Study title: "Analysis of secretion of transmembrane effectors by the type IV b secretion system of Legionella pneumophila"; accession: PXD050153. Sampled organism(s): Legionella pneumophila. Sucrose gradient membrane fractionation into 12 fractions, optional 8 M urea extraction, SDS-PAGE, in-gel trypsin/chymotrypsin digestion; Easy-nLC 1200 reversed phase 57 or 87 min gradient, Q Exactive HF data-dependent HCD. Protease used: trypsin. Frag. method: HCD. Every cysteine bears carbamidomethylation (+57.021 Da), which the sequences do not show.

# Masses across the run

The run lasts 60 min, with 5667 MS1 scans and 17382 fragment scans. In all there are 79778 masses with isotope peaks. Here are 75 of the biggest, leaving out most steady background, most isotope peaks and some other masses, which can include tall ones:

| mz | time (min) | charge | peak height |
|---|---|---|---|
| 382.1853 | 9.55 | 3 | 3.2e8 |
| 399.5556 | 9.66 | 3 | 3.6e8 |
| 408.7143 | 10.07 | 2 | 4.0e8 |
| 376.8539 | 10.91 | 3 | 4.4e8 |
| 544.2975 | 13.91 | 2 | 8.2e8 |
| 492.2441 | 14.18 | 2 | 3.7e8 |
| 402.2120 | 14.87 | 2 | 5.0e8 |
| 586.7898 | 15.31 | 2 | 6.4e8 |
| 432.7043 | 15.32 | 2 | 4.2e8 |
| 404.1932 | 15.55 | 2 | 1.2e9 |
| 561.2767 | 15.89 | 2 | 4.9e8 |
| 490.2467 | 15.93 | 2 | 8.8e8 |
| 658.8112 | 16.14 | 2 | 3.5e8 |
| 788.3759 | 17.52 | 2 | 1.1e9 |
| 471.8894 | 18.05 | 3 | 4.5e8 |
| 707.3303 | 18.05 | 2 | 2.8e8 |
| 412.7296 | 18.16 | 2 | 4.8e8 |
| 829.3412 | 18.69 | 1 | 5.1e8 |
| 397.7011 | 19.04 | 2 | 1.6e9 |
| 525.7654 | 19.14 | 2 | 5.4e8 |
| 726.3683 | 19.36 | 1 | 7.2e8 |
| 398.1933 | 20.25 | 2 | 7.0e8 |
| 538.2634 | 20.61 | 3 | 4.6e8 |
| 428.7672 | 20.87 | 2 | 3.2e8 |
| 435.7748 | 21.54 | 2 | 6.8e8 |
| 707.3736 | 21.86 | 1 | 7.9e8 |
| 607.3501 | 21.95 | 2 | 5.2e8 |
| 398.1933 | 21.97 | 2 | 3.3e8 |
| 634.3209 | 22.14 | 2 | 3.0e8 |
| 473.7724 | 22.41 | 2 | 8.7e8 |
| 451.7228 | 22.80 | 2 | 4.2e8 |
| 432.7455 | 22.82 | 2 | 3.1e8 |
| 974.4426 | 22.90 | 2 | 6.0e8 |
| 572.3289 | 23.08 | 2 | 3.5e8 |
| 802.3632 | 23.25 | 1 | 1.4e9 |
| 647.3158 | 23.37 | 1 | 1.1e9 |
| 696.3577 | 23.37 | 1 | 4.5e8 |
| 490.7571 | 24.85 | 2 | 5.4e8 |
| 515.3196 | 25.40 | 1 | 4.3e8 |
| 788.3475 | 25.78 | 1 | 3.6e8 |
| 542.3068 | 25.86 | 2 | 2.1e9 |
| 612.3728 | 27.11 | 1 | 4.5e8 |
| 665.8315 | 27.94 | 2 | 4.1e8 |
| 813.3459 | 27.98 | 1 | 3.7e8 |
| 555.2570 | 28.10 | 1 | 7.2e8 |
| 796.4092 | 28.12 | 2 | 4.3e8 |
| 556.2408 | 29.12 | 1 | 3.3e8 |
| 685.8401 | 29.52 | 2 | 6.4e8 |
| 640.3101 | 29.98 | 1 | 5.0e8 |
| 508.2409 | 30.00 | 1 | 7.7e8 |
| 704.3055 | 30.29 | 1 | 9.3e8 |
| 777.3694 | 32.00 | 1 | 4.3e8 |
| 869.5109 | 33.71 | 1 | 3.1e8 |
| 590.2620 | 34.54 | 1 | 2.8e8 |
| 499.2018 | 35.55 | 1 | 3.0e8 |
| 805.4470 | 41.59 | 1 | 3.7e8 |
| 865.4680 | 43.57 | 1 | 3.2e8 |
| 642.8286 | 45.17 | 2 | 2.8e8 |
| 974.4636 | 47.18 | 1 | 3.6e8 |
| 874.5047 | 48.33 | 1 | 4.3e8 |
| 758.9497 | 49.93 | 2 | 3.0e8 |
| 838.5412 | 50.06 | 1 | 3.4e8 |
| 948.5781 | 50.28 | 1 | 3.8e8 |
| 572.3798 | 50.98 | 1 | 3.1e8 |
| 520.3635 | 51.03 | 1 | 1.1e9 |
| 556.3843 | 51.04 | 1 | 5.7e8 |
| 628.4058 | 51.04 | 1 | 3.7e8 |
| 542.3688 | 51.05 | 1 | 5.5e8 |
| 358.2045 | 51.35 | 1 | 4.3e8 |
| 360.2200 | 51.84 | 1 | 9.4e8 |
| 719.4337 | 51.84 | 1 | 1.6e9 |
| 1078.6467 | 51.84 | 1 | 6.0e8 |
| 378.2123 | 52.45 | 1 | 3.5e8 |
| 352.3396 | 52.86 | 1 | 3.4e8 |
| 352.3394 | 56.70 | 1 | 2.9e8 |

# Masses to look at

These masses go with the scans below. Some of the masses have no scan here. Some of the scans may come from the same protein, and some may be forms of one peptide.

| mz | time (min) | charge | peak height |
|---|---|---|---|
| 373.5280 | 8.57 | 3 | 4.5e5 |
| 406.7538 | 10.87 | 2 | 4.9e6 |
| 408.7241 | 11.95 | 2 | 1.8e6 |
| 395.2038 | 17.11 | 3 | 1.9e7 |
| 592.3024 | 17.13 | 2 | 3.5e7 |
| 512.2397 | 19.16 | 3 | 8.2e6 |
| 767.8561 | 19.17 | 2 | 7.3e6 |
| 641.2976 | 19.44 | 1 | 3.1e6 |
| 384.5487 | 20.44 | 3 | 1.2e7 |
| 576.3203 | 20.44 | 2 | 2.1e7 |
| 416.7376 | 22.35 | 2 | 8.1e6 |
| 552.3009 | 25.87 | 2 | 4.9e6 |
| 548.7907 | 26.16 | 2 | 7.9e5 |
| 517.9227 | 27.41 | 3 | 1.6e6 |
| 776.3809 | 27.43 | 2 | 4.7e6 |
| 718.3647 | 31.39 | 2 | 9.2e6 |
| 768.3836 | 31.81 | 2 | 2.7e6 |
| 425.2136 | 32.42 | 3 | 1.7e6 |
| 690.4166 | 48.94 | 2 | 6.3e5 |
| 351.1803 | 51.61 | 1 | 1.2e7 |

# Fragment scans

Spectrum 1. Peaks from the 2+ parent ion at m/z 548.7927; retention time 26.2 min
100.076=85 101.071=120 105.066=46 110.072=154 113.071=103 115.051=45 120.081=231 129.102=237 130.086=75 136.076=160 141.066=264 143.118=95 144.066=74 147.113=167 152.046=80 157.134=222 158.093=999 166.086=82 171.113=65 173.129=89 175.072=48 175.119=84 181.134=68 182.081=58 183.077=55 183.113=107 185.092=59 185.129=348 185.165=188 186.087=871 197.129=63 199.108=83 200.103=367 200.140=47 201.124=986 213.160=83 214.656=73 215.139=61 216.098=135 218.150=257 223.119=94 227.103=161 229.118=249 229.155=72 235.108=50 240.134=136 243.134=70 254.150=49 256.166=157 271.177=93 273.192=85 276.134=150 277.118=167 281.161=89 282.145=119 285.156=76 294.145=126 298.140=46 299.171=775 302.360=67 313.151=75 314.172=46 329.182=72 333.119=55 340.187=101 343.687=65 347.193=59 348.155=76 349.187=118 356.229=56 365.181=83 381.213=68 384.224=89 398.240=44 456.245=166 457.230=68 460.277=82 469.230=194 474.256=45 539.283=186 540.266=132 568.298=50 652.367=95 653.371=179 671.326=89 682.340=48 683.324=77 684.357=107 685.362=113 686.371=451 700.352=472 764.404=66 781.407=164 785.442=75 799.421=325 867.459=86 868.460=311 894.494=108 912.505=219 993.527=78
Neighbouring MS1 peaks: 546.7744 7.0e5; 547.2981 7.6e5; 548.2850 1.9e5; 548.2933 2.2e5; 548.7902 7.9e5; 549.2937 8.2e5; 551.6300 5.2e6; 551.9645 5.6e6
Best hit: DLSQLGTYAK at M+1 - 85%
Source protein: Threonylcarbamoyl-AMP synthase (JBJ86_01445, A0A2S6F8U8)
What each peak is:
mz,ion
147.113,y1
218.150,y2
381.213,y3
539.283,y5
652.367,y6
867.459,y8
229.118,b2
129.102,y1-H2O
130.086,y1-NH3
200.140,y2-H2O
298.140,b3-H2O
540.266,b5-NH3
201.124,a2
101.071,Q immonium
136.076,Y immonium
653.371,y6 iso1
868.460,y8 iso1

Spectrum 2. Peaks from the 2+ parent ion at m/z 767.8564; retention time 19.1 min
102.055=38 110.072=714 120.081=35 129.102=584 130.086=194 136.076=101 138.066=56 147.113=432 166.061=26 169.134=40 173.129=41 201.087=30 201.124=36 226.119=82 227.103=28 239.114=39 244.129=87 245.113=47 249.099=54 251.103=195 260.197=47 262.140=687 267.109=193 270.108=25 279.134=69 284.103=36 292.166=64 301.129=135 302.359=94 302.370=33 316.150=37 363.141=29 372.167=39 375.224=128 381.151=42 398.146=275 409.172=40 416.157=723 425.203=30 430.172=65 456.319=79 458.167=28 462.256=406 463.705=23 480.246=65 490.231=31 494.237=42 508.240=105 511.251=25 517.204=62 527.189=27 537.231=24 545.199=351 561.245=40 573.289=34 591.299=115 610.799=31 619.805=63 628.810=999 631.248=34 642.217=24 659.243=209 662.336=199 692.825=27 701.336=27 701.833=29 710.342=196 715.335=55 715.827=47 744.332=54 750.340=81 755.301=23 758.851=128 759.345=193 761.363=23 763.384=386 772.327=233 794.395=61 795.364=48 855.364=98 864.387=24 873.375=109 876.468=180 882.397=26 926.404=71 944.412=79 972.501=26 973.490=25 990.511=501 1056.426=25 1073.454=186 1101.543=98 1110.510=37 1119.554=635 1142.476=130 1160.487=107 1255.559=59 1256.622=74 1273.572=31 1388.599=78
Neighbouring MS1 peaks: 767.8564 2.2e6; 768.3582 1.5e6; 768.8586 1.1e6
Best hit: DYHENLTAESIDK - 99%
Source protein: NADH-quinone oxidoreductase subunit E (lpg2785, Q5ZRU2)
What each peak is:
mz,ion
147.113,y1
262.140,y2
375.224,y3
462.256,y4
591.299,y5
662.336,y6
763.384,y7
876.468,y8
990.511,y9
1119.554,y10
1256.622,y11
628.810,y11++
710.342,y12++
416.157,b3
545.199,b4
659.243,b5
772.327,b6
873.375,b7
944.412,b8
1073.454,b9
537.231,b9++
1160.487,b10
1273.572,b11
1388.599,b12
129.102,y1-H2O
130.086,y1-NH3
244.129,y2-H2O
245.113,y2-NH3
573.289,y5-H2O
972.501,y9-H2O
973.490,y9-NH3
1101.543,y10-H2O
619.805,y11-H2O++
701.336,y12-H2O++
701.833,y12-NH3++
398.146,b3-H2O
527.189,b4-H2O
642.217,b5-NH3
755.301,b6-NH3
855.364,b7-H2O
926.404,b8-H2O
463.705,b8-H2O++
1056.426,b9-NH3
1142.476,b10-H2O
1255.559,b11-H2O
251.103,a2
517.204,a4
631.248,a5
744.332,a6
758.851,prec-H2O++
759.345,prec-NH3++
173.129,internal-SI-CO
201.087,internal-AE
201.124,internal-SI
239.114,internal-HE-CO
249.099,internal-HE-H2O
267.109,internal-HE
301.129,internal-YH
316.150,internal-SID
363.141,internal-HEN-H2O
381.151,internal-HEN
430.172,internal-YHE
494.237,internal-HENL
102.055,E immonium
110.072,H immonium
136.076,Y immonium

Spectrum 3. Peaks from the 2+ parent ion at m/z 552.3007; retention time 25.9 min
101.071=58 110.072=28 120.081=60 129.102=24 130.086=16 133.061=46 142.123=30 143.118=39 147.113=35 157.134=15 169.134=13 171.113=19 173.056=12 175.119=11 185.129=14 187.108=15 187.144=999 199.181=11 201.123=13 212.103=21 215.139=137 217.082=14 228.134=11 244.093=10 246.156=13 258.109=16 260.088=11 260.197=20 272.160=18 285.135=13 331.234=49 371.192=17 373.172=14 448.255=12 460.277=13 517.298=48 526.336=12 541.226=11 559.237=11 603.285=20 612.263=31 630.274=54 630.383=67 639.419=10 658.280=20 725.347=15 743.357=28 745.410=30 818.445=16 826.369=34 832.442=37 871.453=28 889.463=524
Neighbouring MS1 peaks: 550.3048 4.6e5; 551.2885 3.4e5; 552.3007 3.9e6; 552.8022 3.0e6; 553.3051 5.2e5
Best hit: TIGSDLGEAIK - 99%
Source protein: Sec-independent protein translocase protein TatA (tatA, Q5X0X3)
What each peak is:
mz,ion
147.113,y1
260.197,y2
331.234,y3
460.277,y4
517.298,y5
630.383,y6
745.410,y7
832.442,y8
889.463,y9
215.139,b2
272.160,b3
129.102,y1-H2O
130.086,y1-NH3
871.453,y9-H2O
187.144,a2
143.118,internal-IG-CO
157.134,internal-AI-CO
171.113,internal-IG
185.129,internal-AI
258.109,internal-GEA
260.088,internal-GSD
371.192,internal-LGEA
373.172,internal-IGSD

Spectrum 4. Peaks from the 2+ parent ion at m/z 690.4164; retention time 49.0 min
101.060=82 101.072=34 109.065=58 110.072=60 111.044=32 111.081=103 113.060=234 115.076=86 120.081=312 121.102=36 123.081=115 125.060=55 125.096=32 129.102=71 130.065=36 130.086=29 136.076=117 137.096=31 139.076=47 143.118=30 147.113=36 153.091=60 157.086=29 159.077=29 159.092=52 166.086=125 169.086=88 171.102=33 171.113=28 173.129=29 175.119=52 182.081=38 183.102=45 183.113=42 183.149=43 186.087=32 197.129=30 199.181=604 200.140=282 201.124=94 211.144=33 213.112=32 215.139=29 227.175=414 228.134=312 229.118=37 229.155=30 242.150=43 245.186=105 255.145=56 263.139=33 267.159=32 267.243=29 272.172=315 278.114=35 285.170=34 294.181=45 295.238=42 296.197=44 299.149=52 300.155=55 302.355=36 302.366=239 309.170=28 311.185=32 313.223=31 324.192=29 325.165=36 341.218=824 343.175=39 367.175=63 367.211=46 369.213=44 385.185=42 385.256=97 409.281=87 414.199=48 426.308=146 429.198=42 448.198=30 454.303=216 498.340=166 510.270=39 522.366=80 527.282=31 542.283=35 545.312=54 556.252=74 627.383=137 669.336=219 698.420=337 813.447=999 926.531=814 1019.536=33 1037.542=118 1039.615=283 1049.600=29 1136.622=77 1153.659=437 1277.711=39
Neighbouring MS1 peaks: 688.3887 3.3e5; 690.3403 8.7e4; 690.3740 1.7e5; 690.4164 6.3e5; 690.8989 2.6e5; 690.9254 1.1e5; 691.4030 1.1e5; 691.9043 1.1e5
Best hit: LLNLIDAELLPR - 99%
Source protein: dTDP-4-dehydrorhamnose 3,5-epimerase (rmlC, Q9RDX9)
What each peak is:
mz,ion
175.119,y1
272.172,y2
385.256,y3
498.340,y4
627.383,y5
698.420,y6
813.447,y7
926.531,y8
1039.615,y9
1153.659,y10
227.175,b2
341.218,b3
454.303,b4
255.145,y2-NH3
1136.622,y10-NH3
324.192,b3-NH3
199.181,a2
313.223,a3
426.308,a4
183.149,internal-LP-CO
200.140,internal-LN-CO
201.124,internal-ID-CO
211.144,internal-LP
228.134,internal-LN
229.118,internal-ID
300.155,internal-IDA
429.198,internal-IDAE

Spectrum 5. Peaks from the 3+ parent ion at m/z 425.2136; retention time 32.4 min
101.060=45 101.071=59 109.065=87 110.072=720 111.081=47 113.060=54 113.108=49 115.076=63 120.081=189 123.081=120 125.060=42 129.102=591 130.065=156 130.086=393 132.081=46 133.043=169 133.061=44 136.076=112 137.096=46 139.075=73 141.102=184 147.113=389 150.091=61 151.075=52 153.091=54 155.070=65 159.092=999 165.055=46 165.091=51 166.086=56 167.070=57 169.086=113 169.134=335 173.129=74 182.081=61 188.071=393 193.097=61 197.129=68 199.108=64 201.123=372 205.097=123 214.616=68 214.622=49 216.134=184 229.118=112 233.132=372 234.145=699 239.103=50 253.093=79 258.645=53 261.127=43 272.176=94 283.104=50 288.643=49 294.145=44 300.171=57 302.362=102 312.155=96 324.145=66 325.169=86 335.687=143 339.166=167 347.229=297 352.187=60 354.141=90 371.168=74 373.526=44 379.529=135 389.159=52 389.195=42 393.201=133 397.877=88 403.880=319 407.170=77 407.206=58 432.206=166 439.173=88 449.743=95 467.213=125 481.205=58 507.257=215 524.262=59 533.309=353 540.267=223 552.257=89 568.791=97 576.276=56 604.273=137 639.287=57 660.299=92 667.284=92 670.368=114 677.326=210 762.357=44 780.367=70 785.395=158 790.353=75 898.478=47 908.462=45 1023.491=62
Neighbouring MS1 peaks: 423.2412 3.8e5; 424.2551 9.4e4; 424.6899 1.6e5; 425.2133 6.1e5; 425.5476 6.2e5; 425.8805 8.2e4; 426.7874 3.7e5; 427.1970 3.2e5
Best hit: M(ox)LDIDHWISK - 99%
Source protein: NADH-quinone oxidoreductase subunit E (lpg2785, Q5ZRU2)
What each peak is:
mz,ion
147.113,y1
234.145,y2
347.229,y3
533.309,y4
670.368,y5
335.687,y5++
785.395,y6
393.201,y6++
898.478,y7
449.743,y7++
507.257,y8++
261.127,b2
371.168,b6++
129.102,y1-H2O
130.086,y1-NH3
216.134,y2-H2O
258.645,y4-NH3++
197.129,b2-CH4SO
312.155,b3-CH4SO
540.267,b5-CH4SO
677.326,b6-CH4SO
233.132,a2
403.880,prec-CH4SO+++
173.129,internal-IS-CO
201.123,internal-IS
229.118,internal-LD
253.093,internal-DH
272.176,internal-WI-CO
300.171,internal-WI
324.145,internal-HW
439.173,internal-DHW
481.205,internal-DIDH
524.262,internal-HWIS
552.257,internal-IDHW
110.072,H immonium
159.092,W immonium

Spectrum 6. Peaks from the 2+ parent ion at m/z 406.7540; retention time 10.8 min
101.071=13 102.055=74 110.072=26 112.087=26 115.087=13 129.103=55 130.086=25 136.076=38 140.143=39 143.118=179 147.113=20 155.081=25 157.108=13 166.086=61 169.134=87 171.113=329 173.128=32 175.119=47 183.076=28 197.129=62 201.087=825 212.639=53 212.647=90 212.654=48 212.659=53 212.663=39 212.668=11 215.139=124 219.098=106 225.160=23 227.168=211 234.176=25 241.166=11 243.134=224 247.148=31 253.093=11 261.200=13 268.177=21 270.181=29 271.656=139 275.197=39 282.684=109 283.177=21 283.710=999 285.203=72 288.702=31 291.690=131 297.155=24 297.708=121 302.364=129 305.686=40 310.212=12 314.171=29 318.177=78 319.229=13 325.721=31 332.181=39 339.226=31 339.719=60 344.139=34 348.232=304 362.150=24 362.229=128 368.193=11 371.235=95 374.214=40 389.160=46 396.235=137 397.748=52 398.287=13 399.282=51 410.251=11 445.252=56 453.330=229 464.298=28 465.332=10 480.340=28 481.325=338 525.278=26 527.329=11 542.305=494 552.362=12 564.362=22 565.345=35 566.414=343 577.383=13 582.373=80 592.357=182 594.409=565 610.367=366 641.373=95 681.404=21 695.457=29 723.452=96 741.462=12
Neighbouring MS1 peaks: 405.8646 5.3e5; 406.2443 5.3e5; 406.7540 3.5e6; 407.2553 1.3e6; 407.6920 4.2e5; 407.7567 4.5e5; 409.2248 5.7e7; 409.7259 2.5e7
Best hit: RKPVLEA - 75%
Source protein: NADH-quinone oxidoreductase subunit B (nuoB, Q5ZRT9), if the peptide is right
What each peak is:
mz,ion
219.098,y2
332.181,y3
285.203,b2
481.325,b4
241.166,b4++
594.409,b5
297.708,b5++
723.452,b6
362.229,b6++
201.087,y2-H2O
314.171,y3-H2O
268.177,b2-NH3
464.298,b4-NH3
577.383,b5-NH3
288.702,b5-H2O++
453.330,a4
566.414,a5
695.457,a6
397.748,prec-H2O++
310.212,internal-PVL
102.055,E immonium
112.087,R-NH3 immonium

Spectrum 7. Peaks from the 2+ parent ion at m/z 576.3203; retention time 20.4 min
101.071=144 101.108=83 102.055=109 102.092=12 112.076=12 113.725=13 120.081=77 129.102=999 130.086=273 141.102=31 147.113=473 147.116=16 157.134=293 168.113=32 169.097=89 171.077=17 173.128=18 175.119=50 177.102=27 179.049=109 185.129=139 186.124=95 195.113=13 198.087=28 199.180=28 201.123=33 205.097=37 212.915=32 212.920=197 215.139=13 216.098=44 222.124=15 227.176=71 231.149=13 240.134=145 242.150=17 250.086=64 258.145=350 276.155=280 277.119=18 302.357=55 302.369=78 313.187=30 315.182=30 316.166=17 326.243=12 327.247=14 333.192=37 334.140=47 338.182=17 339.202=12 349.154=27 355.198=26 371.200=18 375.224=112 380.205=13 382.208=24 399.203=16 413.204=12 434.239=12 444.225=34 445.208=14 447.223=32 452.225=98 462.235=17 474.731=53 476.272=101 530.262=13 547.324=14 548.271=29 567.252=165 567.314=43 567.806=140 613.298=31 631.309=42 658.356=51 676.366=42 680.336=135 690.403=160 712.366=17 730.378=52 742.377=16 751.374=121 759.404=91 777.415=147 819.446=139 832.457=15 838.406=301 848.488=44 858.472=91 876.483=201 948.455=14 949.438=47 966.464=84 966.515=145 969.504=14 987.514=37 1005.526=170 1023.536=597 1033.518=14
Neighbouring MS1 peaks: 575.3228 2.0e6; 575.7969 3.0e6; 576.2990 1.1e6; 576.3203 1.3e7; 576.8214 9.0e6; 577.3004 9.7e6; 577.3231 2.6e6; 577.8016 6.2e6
Best hit: KGFELTTVEK - 99%
Source protein: NADH-quinone oxidoreductase subunit B (nuoB, Q5ZRT9)
What each peak is:
mz,ion
147.113,y1
276.155,y2
375.224,y3
476.272,y4
690.403,y6
819.446,y7
966.515,y8
1023.536,y9
186.124,b2
333.192,b3
462.235,b4
676.366,b6
777.415,b7
876.483,b8
1005.526,b9
129.102,y1-H2O
130.086,y1-NH3
258.145,y2-H2O
168.113,b2-H2O
169.097,b2-NH3
315.182,b3-H2O
316.166,b3-NH3
444.225,b4-H2O
445.208,b4-NH3
658.356,b6-H2O
759.404,b7-H2O
380.205,b7-H2O++
858.472,b8-H2O
987.514,b9-H2O
101.108,a1
434.239,a4
848.488,a8
567.314,prec-H2O++
567.806,prec-NH3++
173.128,internal-TV-CO
177.102,internal-GF-CO
201.123,internal-TV
205.097,internal-GF
215.139,internal-LT
277.119,internal-FE
334.140,internal-GFE
447.223,internal-GFEL
102.055,E immonium
120.081,F immonium

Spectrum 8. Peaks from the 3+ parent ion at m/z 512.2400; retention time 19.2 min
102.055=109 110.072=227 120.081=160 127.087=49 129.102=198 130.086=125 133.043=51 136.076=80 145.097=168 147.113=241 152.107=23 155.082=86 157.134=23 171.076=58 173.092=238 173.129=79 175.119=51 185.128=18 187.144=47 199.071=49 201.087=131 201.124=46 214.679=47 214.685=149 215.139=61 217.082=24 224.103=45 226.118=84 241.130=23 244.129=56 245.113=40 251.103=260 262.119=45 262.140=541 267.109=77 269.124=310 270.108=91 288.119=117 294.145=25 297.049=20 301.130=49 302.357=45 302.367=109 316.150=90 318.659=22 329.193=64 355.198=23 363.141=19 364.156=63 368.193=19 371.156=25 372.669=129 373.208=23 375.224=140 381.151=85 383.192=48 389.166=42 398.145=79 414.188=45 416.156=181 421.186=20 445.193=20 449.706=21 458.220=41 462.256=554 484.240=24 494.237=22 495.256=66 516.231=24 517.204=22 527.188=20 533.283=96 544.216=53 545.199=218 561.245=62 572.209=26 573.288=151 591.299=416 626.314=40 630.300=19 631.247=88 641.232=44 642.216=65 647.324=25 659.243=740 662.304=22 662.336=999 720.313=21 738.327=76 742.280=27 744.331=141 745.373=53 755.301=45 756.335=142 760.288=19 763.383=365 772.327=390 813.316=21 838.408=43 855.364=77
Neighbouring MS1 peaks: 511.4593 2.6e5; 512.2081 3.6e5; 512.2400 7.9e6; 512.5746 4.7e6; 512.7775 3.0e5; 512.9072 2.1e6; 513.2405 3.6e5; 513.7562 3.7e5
Same neutral mass as scan 2, at another charge and at about the same time. The peaks in common include scan 2's b6, y1, y2, y3, y4, y5, y6 and y7.
Best hit: DYHENLTAESIDK - 99%
Source protein: NADH-quinone oxidoreductase subunit E (lpg2785, Q5ZRU2)
What each peak is:
mz,ion
147.113,y1
262.140,y2
375.224,y3
462.256,y4
591.299,y5
662.336,y6
763.383,y7
416.156,b3
545.199,b4
659.243,b5
772.327,b6
129.102,y1-H2O
130.086,y1-NH3
244.129,y2-H2O
245.113,y2-NH3
573.288,y5-H2O
745.373,y7-H2O
398.145,b3-H2O
527.188,b4-H2O
641.232,b5-H2O
642.216,b5-NH3
755.301,b6-NH3
855.364,b7-H2O
251.103,a2
517.204,a4
631.247,a5
744.331,a6
145.097,internal-TA-CO
155.082,internal-TA-H2O
173.092,internal-TA
173.129,internal-SI-CO
187.144,internal-LT-CO
199.071,internal-ES-H2O
201.087,internal-AE
201.124,internal-SI
215.139,internal-LT
217.082,internal-ES
267.109,internal-HE
270.108,internal-AES-H2O
288.119,internal-AES
301.130,internal-YH
316.150,internal-SID
363.141,internal-HEN-H2O
381.151,internal-HEN
389.166,internal-TAES
445.193,internal-ESID
494.237,internal-HENL
544.216,internal-YHEN
102.055,E immonium
110.072,H immonium
136.076,Y immonium

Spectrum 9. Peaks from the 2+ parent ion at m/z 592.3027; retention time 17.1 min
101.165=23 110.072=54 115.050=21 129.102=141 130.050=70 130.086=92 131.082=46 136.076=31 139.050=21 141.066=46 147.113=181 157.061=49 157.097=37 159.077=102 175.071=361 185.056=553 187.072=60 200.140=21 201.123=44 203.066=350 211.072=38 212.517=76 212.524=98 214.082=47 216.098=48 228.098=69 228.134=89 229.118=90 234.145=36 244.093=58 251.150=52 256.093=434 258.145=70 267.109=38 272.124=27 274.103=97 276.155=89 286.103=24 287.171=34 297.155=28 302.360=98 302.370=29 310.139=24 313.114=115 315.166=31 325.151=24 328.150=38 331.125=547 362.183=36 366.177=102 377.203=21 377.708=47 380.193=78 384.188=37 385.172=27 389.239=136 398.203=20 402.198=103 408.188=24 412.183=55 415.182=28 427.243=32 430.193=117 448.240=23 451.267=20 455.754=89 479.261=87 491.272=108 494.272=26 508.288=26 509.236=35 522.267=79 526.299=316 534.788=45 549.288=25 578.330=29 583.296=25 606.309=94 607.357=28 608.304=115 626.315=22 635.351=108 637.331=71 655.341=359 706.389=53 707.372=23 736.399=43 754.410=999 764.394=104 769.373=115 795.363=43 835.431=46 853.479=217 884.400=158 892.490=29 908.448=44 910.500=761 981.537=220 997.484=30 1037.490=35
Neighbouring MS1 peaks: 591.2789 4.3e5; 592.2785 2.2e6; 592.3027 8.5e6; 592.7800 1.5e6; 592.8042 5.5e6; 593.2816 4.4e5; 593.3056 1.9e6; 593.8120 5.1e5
Best hit: DSAGVVEHLEK - 99%
Source protein: NADH-quinone oxidoreductase subunit E (lpg2785, Q5ZRU2)
What each peak is:
mz,ion
147.113,y1
276.155,y2
389.239,y3
526.299,y4
655.341,y5
754.410,y6
377.708,y6++
853.479,y7
427.243,y7++
910.500,y8
455.754,y8++
981.537,y9
491.272,y9++
534.788,y10++
203.066,b2
274.103,b3
331.125,b4
430.193,b5
795.363,b8
908.448,b9
1037.490,b10
129.102,y1-H2O
130.086,y1-NH3
258.145,y2-H2O
508.288,y4-H2O
637.331,y5-H2O
736.399,y6-H2O
892.490,y8-H2O
185.056,b2-H2O
256.093,b3-H2O
313.114,b4-H2O
412.183,b5-H2O
175.071,a2
402.198,a5
583.296,prec-H2O++
131.082,internal-SA-CO
141.066,internal-SA-H2O
157.097,internal-GV
159.077,internal-SA
201.123,internal-VE-CO
216.098,internal-SAG
228.134,internal-AGV
229.118,internal-VE
251.150,internal-HL
267.109,internal-EH
315.166,internal-SAGV
362.183,internal-EHL-H2O
366.177,internal-VEH
380.193,internal-EHL
479.261,internal-VEHL
509.236,internal-EHLE
110.072,H immonium

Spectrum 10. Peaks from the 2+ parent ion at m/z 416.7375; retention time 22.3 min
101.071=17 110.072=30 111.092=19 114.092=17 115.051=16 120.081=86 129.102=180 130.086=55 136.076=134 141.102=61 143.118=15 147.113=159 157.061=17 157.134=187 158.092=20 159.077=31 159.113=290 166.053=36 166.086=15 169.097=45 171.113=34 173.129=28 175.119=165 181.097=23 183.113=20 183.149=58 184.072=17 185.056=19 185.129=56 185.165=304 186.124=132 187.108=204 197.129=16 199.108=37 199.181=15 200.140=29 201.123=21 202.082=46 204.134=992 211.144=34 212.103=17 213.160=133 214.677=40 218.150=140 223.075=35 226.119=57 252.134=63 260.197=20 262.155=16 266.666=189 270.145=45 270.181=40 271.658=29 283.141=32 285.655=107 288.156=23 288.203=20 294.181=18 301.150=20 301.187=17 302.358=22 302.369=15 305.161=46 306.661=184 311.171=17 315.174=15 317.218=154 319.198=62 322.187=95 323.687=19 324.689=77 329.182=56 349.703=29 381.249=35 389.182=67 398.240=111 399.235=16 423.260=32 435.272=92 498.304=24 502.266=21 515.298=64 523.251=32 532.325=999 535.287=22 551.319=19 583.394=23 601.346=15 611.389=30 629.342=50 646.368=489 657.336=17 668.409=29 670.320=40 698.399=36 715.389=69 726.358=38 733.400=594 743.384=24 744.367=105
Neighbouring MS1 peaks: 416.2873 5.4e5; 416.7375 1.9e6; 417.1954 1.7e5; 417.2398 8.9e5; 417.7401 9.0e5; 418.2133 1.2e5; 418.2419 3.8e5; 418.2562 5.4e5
Best hit: VSNPIFR - 99%
Source protein: Threonylcarbamoyl-AMP synthase (JBJ86_01445, A0A2S6F8U8)
What each peak is:
mz,ion
175.119,y1
322.187,y2
435.272,y3
532.325,y4
266.666,y4++
646.368,y5
323.687,y5++
733.400,y6
187.108,b2
301.150,b3
158.092,y1-NH3
305.161,y2-NH3
515.298,y4-NH3
629.342,y5-NH3
315.174,y5-NH3++
715.389,y6-H2O
169.097,b2-H2O
283.141,b3-H2O
159.113,a2
183.149,internal-PI-CO
184.072,internal-SN-H2O
202.082,internal-SN
211.144,internal-PI
212.103,internal-NP
120.081,F immonium

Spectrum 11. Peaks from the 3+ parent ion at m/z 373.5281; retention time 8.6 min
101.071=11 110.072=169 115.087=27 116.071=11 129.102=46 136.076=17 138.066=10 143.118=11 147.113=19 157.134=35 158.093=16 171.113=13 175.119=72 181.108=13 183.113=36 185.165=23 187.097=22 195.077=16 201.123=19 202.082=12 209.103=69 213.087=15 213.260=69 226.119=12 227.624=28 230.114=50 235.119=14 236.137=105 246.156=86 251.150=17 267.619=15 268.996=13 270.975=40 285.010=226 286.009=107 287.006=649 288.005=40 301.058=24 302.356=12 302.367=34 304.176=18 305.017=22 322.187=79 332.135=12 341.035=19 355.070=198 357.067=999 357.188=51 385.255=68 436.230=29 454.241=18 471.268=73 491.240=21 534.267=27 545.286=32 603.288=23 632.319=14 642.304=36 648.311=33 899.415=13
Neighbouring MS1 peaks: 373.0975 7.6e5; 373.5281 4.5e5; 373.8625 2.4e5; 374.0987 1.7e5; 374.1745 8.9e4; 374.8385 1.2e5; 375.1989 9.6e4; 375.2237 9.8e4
Best hit: ALHPDNPQAR - 99%
Source protein: Threonylcarbamoyl-AMP synthase (JBJ86_01445, A0A2S6F8U8)
What each peak is:
mz,ion
175.119,y1
246.156,y2
471.268,y4
236.137,y4++
322.187,b3
534.267,b5
648.311,b6
158.093,y1-NH3
357.188,y3-NH3
454.241,y4-NH3
227.624,y4-NH3++
304.176,b3-H2O
157.134,a2
101.071,Q immonium
110.072,H immonium

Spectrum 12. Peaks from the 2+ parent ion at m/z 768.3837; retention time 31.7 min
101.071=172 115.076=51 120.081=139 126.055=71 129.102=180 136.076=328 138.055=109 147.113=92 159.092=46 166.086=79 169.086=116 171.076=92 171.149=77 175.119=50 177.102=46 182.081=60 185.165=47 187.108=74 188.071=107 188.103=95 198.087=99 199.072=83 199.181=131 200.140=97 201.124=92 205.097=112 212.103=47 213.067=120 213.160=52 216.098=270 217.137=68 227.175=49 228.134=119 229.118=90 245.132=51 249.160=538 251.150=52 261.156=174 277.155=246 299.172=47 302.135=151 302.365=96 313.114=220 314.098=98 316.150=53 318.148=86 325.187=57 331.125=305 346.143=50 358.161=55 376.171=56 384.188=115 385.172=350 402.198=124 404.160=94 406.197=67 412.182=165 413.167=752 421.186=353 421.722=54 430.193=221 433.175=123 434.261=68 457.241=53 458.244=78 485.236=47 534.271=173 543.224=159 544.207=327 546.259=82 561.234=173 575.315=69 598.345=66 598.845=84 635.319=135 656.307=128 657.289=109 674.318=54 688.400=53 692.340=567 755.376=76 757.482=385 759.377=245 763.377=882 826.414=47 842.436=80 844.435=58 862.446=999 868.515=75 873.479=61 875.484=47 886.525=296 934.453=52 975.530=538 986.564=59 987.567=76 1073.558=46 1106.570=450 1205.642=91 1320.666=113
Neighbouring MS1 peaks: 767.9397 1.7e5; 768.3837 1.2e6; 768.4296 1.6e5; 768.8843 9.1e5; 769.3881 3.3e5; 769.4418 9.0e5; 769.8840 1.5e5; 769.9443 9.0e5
Best hit: QSDVMIVAGTLCNK - 99%
Source protein: NADH-quinone oxidoreductase subunit B (nuoB, Q5ZRT9)
What each peak is:
mz,ion
147.113,y1
261.156,y2
421.186,y3
534.271,y4
635.319,y5
692.340,y6
763.377,y7
862.446,y8
975.530,y9
1106.570,y10
1205.642,y11
1320.666,y12
216.098,b2
331.125,b3
430.193,b4
561.234,b5
674.318,b6
129.102,y1-H2O
404.160,y3-NH3
198.087,b2-H2O
199.072,b2-NH3
313.114,b3-H2O
314.098,b3-NH3
412.182,b4-H2O
413.167,b4-NH3
543.224,b5-H2O
544.207,b5-NH3
656.307,b6-H2O
657.289,b6-NH3
755.376,b7-H2O
826.414,b8-H2O
101.071,a1
188.103,a2
402.198,a4
759.377,prec-H2O++
185.165,internal-IV-CO
213.160,internal-IV
217.137,internal-MI-CO
228.134,internal-VAG
245.132,internal-MI
302.135,internal-SDV
346.143,internal-DVM
433.175,internal-SDVM

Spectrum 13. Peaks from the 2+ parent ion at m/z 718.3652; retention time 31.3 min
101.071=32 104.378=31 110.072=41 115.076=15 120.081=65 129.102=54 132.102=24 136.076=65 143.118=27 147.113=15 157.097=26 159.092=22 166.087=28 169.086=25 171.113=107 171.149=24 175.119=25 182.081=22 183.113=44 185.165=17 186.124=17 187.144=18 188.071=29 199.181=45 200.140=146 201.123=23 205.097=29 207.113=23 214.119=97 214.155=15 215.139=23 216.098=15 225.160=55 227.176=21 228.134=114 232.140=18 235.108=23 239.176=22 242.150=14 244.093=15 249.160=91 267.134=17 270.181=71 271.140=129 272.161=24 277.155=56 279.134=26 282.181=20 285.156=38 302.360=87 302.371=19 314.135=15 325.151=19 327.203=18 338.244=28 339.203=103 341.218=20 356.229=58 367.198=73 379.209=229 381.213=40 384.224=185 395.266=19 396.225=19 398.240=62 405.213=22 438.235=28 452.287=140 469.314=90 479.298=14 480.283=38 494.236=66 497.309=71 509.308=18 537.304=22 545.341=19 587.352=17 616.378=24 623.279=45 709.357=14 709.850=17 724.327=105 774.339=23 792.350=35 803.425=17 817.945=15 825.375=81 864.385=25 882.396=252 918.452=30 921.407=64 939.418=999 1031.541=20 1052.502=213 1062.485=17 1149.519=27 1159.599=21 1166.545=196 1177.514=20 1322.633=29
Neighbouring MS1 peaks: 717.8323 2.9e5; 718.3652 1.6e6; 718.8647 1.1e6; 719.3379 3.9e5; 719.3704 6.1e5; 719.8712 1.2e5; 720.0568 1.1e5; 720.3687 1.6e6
Best hit: LGVNLGGTTEDGRF - 99%
Source protein: NADH-quinone oxidoreductase subunit E (lpg2785, Q5ZRU2)
What each peak is:
mz,ion
166.087,y1
379.209,y3
494.236,y4
623.279,y5
724.327,y6
825.375,y7
882.396,y8
939.418,y9
1052.502,y10
1166.545,y11
1322.633,y13
171.113,b2
270.181,b3
384.224,b4
497.309,b5
864.385,y8-H2O
921.407,y9-H2O
1149.519,y11-NH3
367.198,b4-NH3
479.298,b5-H2O
480.283,b5-NH3
537.304,b6-NH3
143.118,a2
356.229,a4
469.314,a5
709.357,prec-H2O++
709.850,prec-NH3++
129.102,internal-GV-CO
157.097,internal-GV
186.124,internal-VN-CO
200.140,internal-NL-CO
214.119,internal-VN
216.098,internal-GGT
228.134,internal-NL
271.140,internal-GVN
285.156,internal-NLG
327.203,internal-VNL
120.081,F immonium

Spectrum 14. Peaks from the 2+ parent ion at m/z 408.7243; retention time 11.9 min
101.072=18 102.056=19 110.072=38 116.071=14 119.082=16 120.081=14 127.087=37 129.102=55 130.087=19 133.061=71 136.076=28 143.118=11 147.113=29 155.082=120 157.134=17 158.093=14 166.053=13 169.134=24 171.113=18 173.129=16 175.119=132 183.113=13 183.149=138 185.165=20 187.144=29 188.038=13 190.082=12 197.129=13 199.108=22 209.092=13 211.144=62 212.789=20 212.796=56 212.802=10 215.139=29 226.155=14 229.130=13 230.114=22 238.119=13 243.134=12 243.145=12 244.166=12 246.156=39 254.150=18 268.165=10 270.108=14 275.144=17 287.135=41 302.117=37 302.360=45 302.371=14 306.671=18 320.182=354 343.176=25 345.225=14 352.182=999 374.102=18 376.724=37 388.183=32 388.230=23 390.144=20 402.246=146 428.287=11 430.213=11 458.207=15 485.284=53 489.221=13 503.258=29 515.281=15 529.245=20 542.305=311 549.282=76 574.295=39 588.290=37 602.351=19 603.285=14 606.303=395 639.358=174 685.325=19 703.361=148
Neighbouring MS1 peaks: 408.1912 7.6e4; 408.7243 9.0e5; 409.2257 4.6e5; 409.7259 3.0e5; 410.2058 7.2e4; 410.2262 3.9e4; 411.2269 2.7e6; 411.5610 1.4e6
Best hit: LPGM(ox)GVAR - 99%
Source protein: 2-octaprenyl-6-methoxyphenol hydroxylase (ubiH_1, A0A378K0H3)
What each peak is:
mz,ion
175.119,y1
246.156,y2
345.225,y3
402.246,y4
549.282,y5
275.144,y5++
606.303,y6
703.361,y7
352.182,y7++
211.144,b2
268.165,b3
158.093,y1-NH3
229.130,y2-NH3
485.284,y5-CH4SO
243.145,y5-CH4SO++
542.305,y6-CH4SO
639.358,y7-CH4SO
320.182,y7-CH4SO++
183.149,a2
376.724,prec-CH4SO++
127.087,internal-PG-CO
143.118,internal-VA-CO
155.082,internal-PG
171.113,internal-VA
302.117,internal-PGM(ox)
458.207,internal-PGM(ox)GV
529.245,internal-PGM(ox)GVA

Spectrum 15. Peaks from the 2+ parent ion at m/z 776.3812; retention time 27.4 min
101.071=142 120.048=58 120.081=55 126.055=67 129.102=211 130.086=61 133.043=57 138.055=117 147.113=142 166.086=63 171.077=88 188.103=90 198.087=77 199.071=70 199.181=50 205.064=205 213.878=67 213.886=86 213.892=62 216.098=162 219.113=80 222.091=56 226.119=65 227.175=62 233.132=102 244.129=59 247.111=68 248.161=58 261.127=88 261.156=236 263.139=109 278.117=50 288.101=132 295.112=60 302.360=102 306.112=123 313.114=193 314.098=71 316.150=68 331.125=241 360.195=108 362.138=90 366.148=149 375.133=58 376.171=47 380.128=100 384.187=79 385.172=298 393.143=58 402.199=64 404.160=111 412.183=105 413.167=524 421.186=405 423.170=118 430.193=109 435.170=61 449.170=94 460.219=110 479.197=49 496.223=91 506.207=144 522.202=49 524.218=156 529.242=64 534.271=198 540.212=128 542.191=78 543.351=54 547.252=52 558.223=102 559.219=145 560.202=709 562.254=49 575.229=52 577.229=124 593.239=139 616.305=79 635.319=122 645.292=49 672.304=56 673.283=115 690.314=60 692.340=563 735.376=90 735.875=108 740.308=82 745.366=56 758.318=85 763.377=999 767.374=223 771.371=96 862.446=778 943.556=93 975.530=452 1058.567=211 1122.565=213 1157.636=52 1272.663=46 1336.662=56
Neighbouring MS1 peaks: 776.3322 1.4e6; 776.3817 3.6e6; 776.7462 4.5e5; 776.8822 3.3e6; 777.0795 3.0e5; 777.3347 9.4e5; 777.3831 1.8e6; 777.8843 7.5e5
Relative to scan 12, this peptide measures about 16.00 Da heavier. Recurring here: that scan's y2, y3, y4, y5, y6, y7, y8 and y9. Shifted by that mass: that scan's b5 to 577.229, b6 to 690.314, y10 to 1122.565, y12 to 1336.662.
Best hit: QSDVM(ox)IVAGTLCNK - 99%
Source protein: NADH-quinone oxidoreductase subunit B (nuoB, Q5ZRT9)
What each peak is:
mz,ion
147.113,y1
261.156,y2
421.186,y3
534.271,y4
635.319,y5
692.340,y6
763.377,y7
862.446,y8
975.530,y9
1122.565,y10
1336.662,y12
216.098,b2
331.125,b3
430.193,b4
577.229,b5
690.314,b6
129.102,y1-H2O
130.086,y1-NH3
244.129,y2-NH3
404.160,y3-NH3
745.366,y7-H2O
1058.567,y10-CH4SO
1157.636,y11-CH4SO
1272.663,y12-CH4SO
198.087,b2-H2O
199.071,b2-NH3
313.114,b3-H2O
314.098,b3-NH3
412.183,b4-H2O
413.167,b4-NH3
559.219,b5-H2O
560.202,b5-NH3
672.304,b6-H2O
673.283,b6-NH3
771.371,b7-H2O
101.071,a1
188.103,a2
402.199,a4
767.374,prec-H2O++
233.132,internal-M(ox)I-CO
247.111,internal-VM(ox)
261.127,internal-M(ox)I
360.195,internal-VM(ox)I
362.138,internal-DVM(ox)
449.170,internal-SDVM(ox)
133.043,C(cam) immonium

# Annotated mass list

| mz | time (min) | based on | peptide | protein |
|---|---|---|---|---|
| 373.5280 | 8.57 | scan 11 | ALHPDNPQAR | Threonylcarbamoyl-AMP synthase (A0A2S6F8U8) |
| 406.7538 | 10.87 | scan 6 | RKPVLEA (uncertain) | nuoB, if the peptide is right |
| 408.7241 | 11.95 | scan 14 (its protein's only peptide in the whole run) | LPGM(ox)GVAR | 2-octaprenyl-6-methoxyphenol hydroxylase (A0A378K0H3) (rests on one peptide) |
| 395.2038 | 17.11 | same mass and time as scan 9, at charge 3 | DSAGVVEHLEK | NADH-quinone oxidoreductase subunit E (Q5ZRU2) |
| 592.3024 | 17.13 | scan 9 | DSAGVVEHLEK | NADH-quinone oxidoreductase subunit E (Q5ZRU2) |
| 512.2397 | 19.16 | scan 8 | DYHENLTAESIDK | NADH-quinone oxidoreductase subunit E (Q5ZRU2) |
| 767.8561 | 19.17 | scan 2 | DYHENLTAESIDK | NADH-quinone oxidoreductase subunit E (Q5ZRU2) |
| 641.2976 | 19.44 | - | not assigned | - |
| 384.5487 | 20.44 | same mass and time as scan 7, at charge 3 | KGFELTTVEK | nuoB |
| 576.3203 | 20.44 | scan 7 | KGFELTTVEK | nuoB |
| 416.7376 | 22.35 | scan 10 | VSNPIFR | Threonylcarbamoyl-AMP synthase (A0A2S6F8U8) |
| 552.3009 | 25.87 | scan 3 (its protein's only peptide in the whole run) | TIGSDLGEAIK | tatA (rests on one peptide) |
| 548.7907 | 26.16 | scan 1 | DLSQLGTYAK at M+1 | Threonylcarbamoyl-AMP synthase (A0A2S6F8U8) |
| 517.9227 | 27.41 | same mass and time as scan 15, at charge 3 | QSDVM(ox)IVAGTLCNK | nuoB |
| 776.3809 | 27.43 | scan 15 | QSDVM(ox)IVAGTLCNK | nuoB |
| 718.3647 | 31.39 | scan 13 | LGVNLGGTTEDGRF | NADH-quinone oxidoreductase subunit E (Q5ZRU2) |
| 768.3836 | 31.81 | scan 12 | QSDVMIVAGTLCNK | nuoB |
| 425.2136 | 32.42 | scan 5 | M(ox)LDIDHWISK | NADH-quinone oxidoreductase subunit E (Q5ZRU2) |
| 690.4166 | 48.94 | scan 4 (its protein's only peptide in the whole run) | LLNLIDAELLPR | rmlC (rests on one peptide) |
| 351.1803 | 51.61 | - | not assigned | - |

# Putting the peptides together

- Scans 1, 10 and 11: 3 peptides of Threonylcarbamoyl-AMP synthase (JBJ86_01445, A0A2S6F8U8). These scans cover residues 21-30 and 86-102 of its 221 residues.
- Scans 2, 5, 8, 9 and 13: 4 peptides of NADH-quinone oxidoreductase subunit E (lpg2785, Q5ZRU2). These scans cover residues 18-27, 102-112, 114-127 and 149-161 of its 167 residues.
- Scans 7, 12 and 15: 2 peptides of NADH-quinone oxidoreductase subunit B (nuoB, Q5ZRT9). These scans cover residues 9-18 and 65-78 of its 158 residues. Scan 6 may belong here too.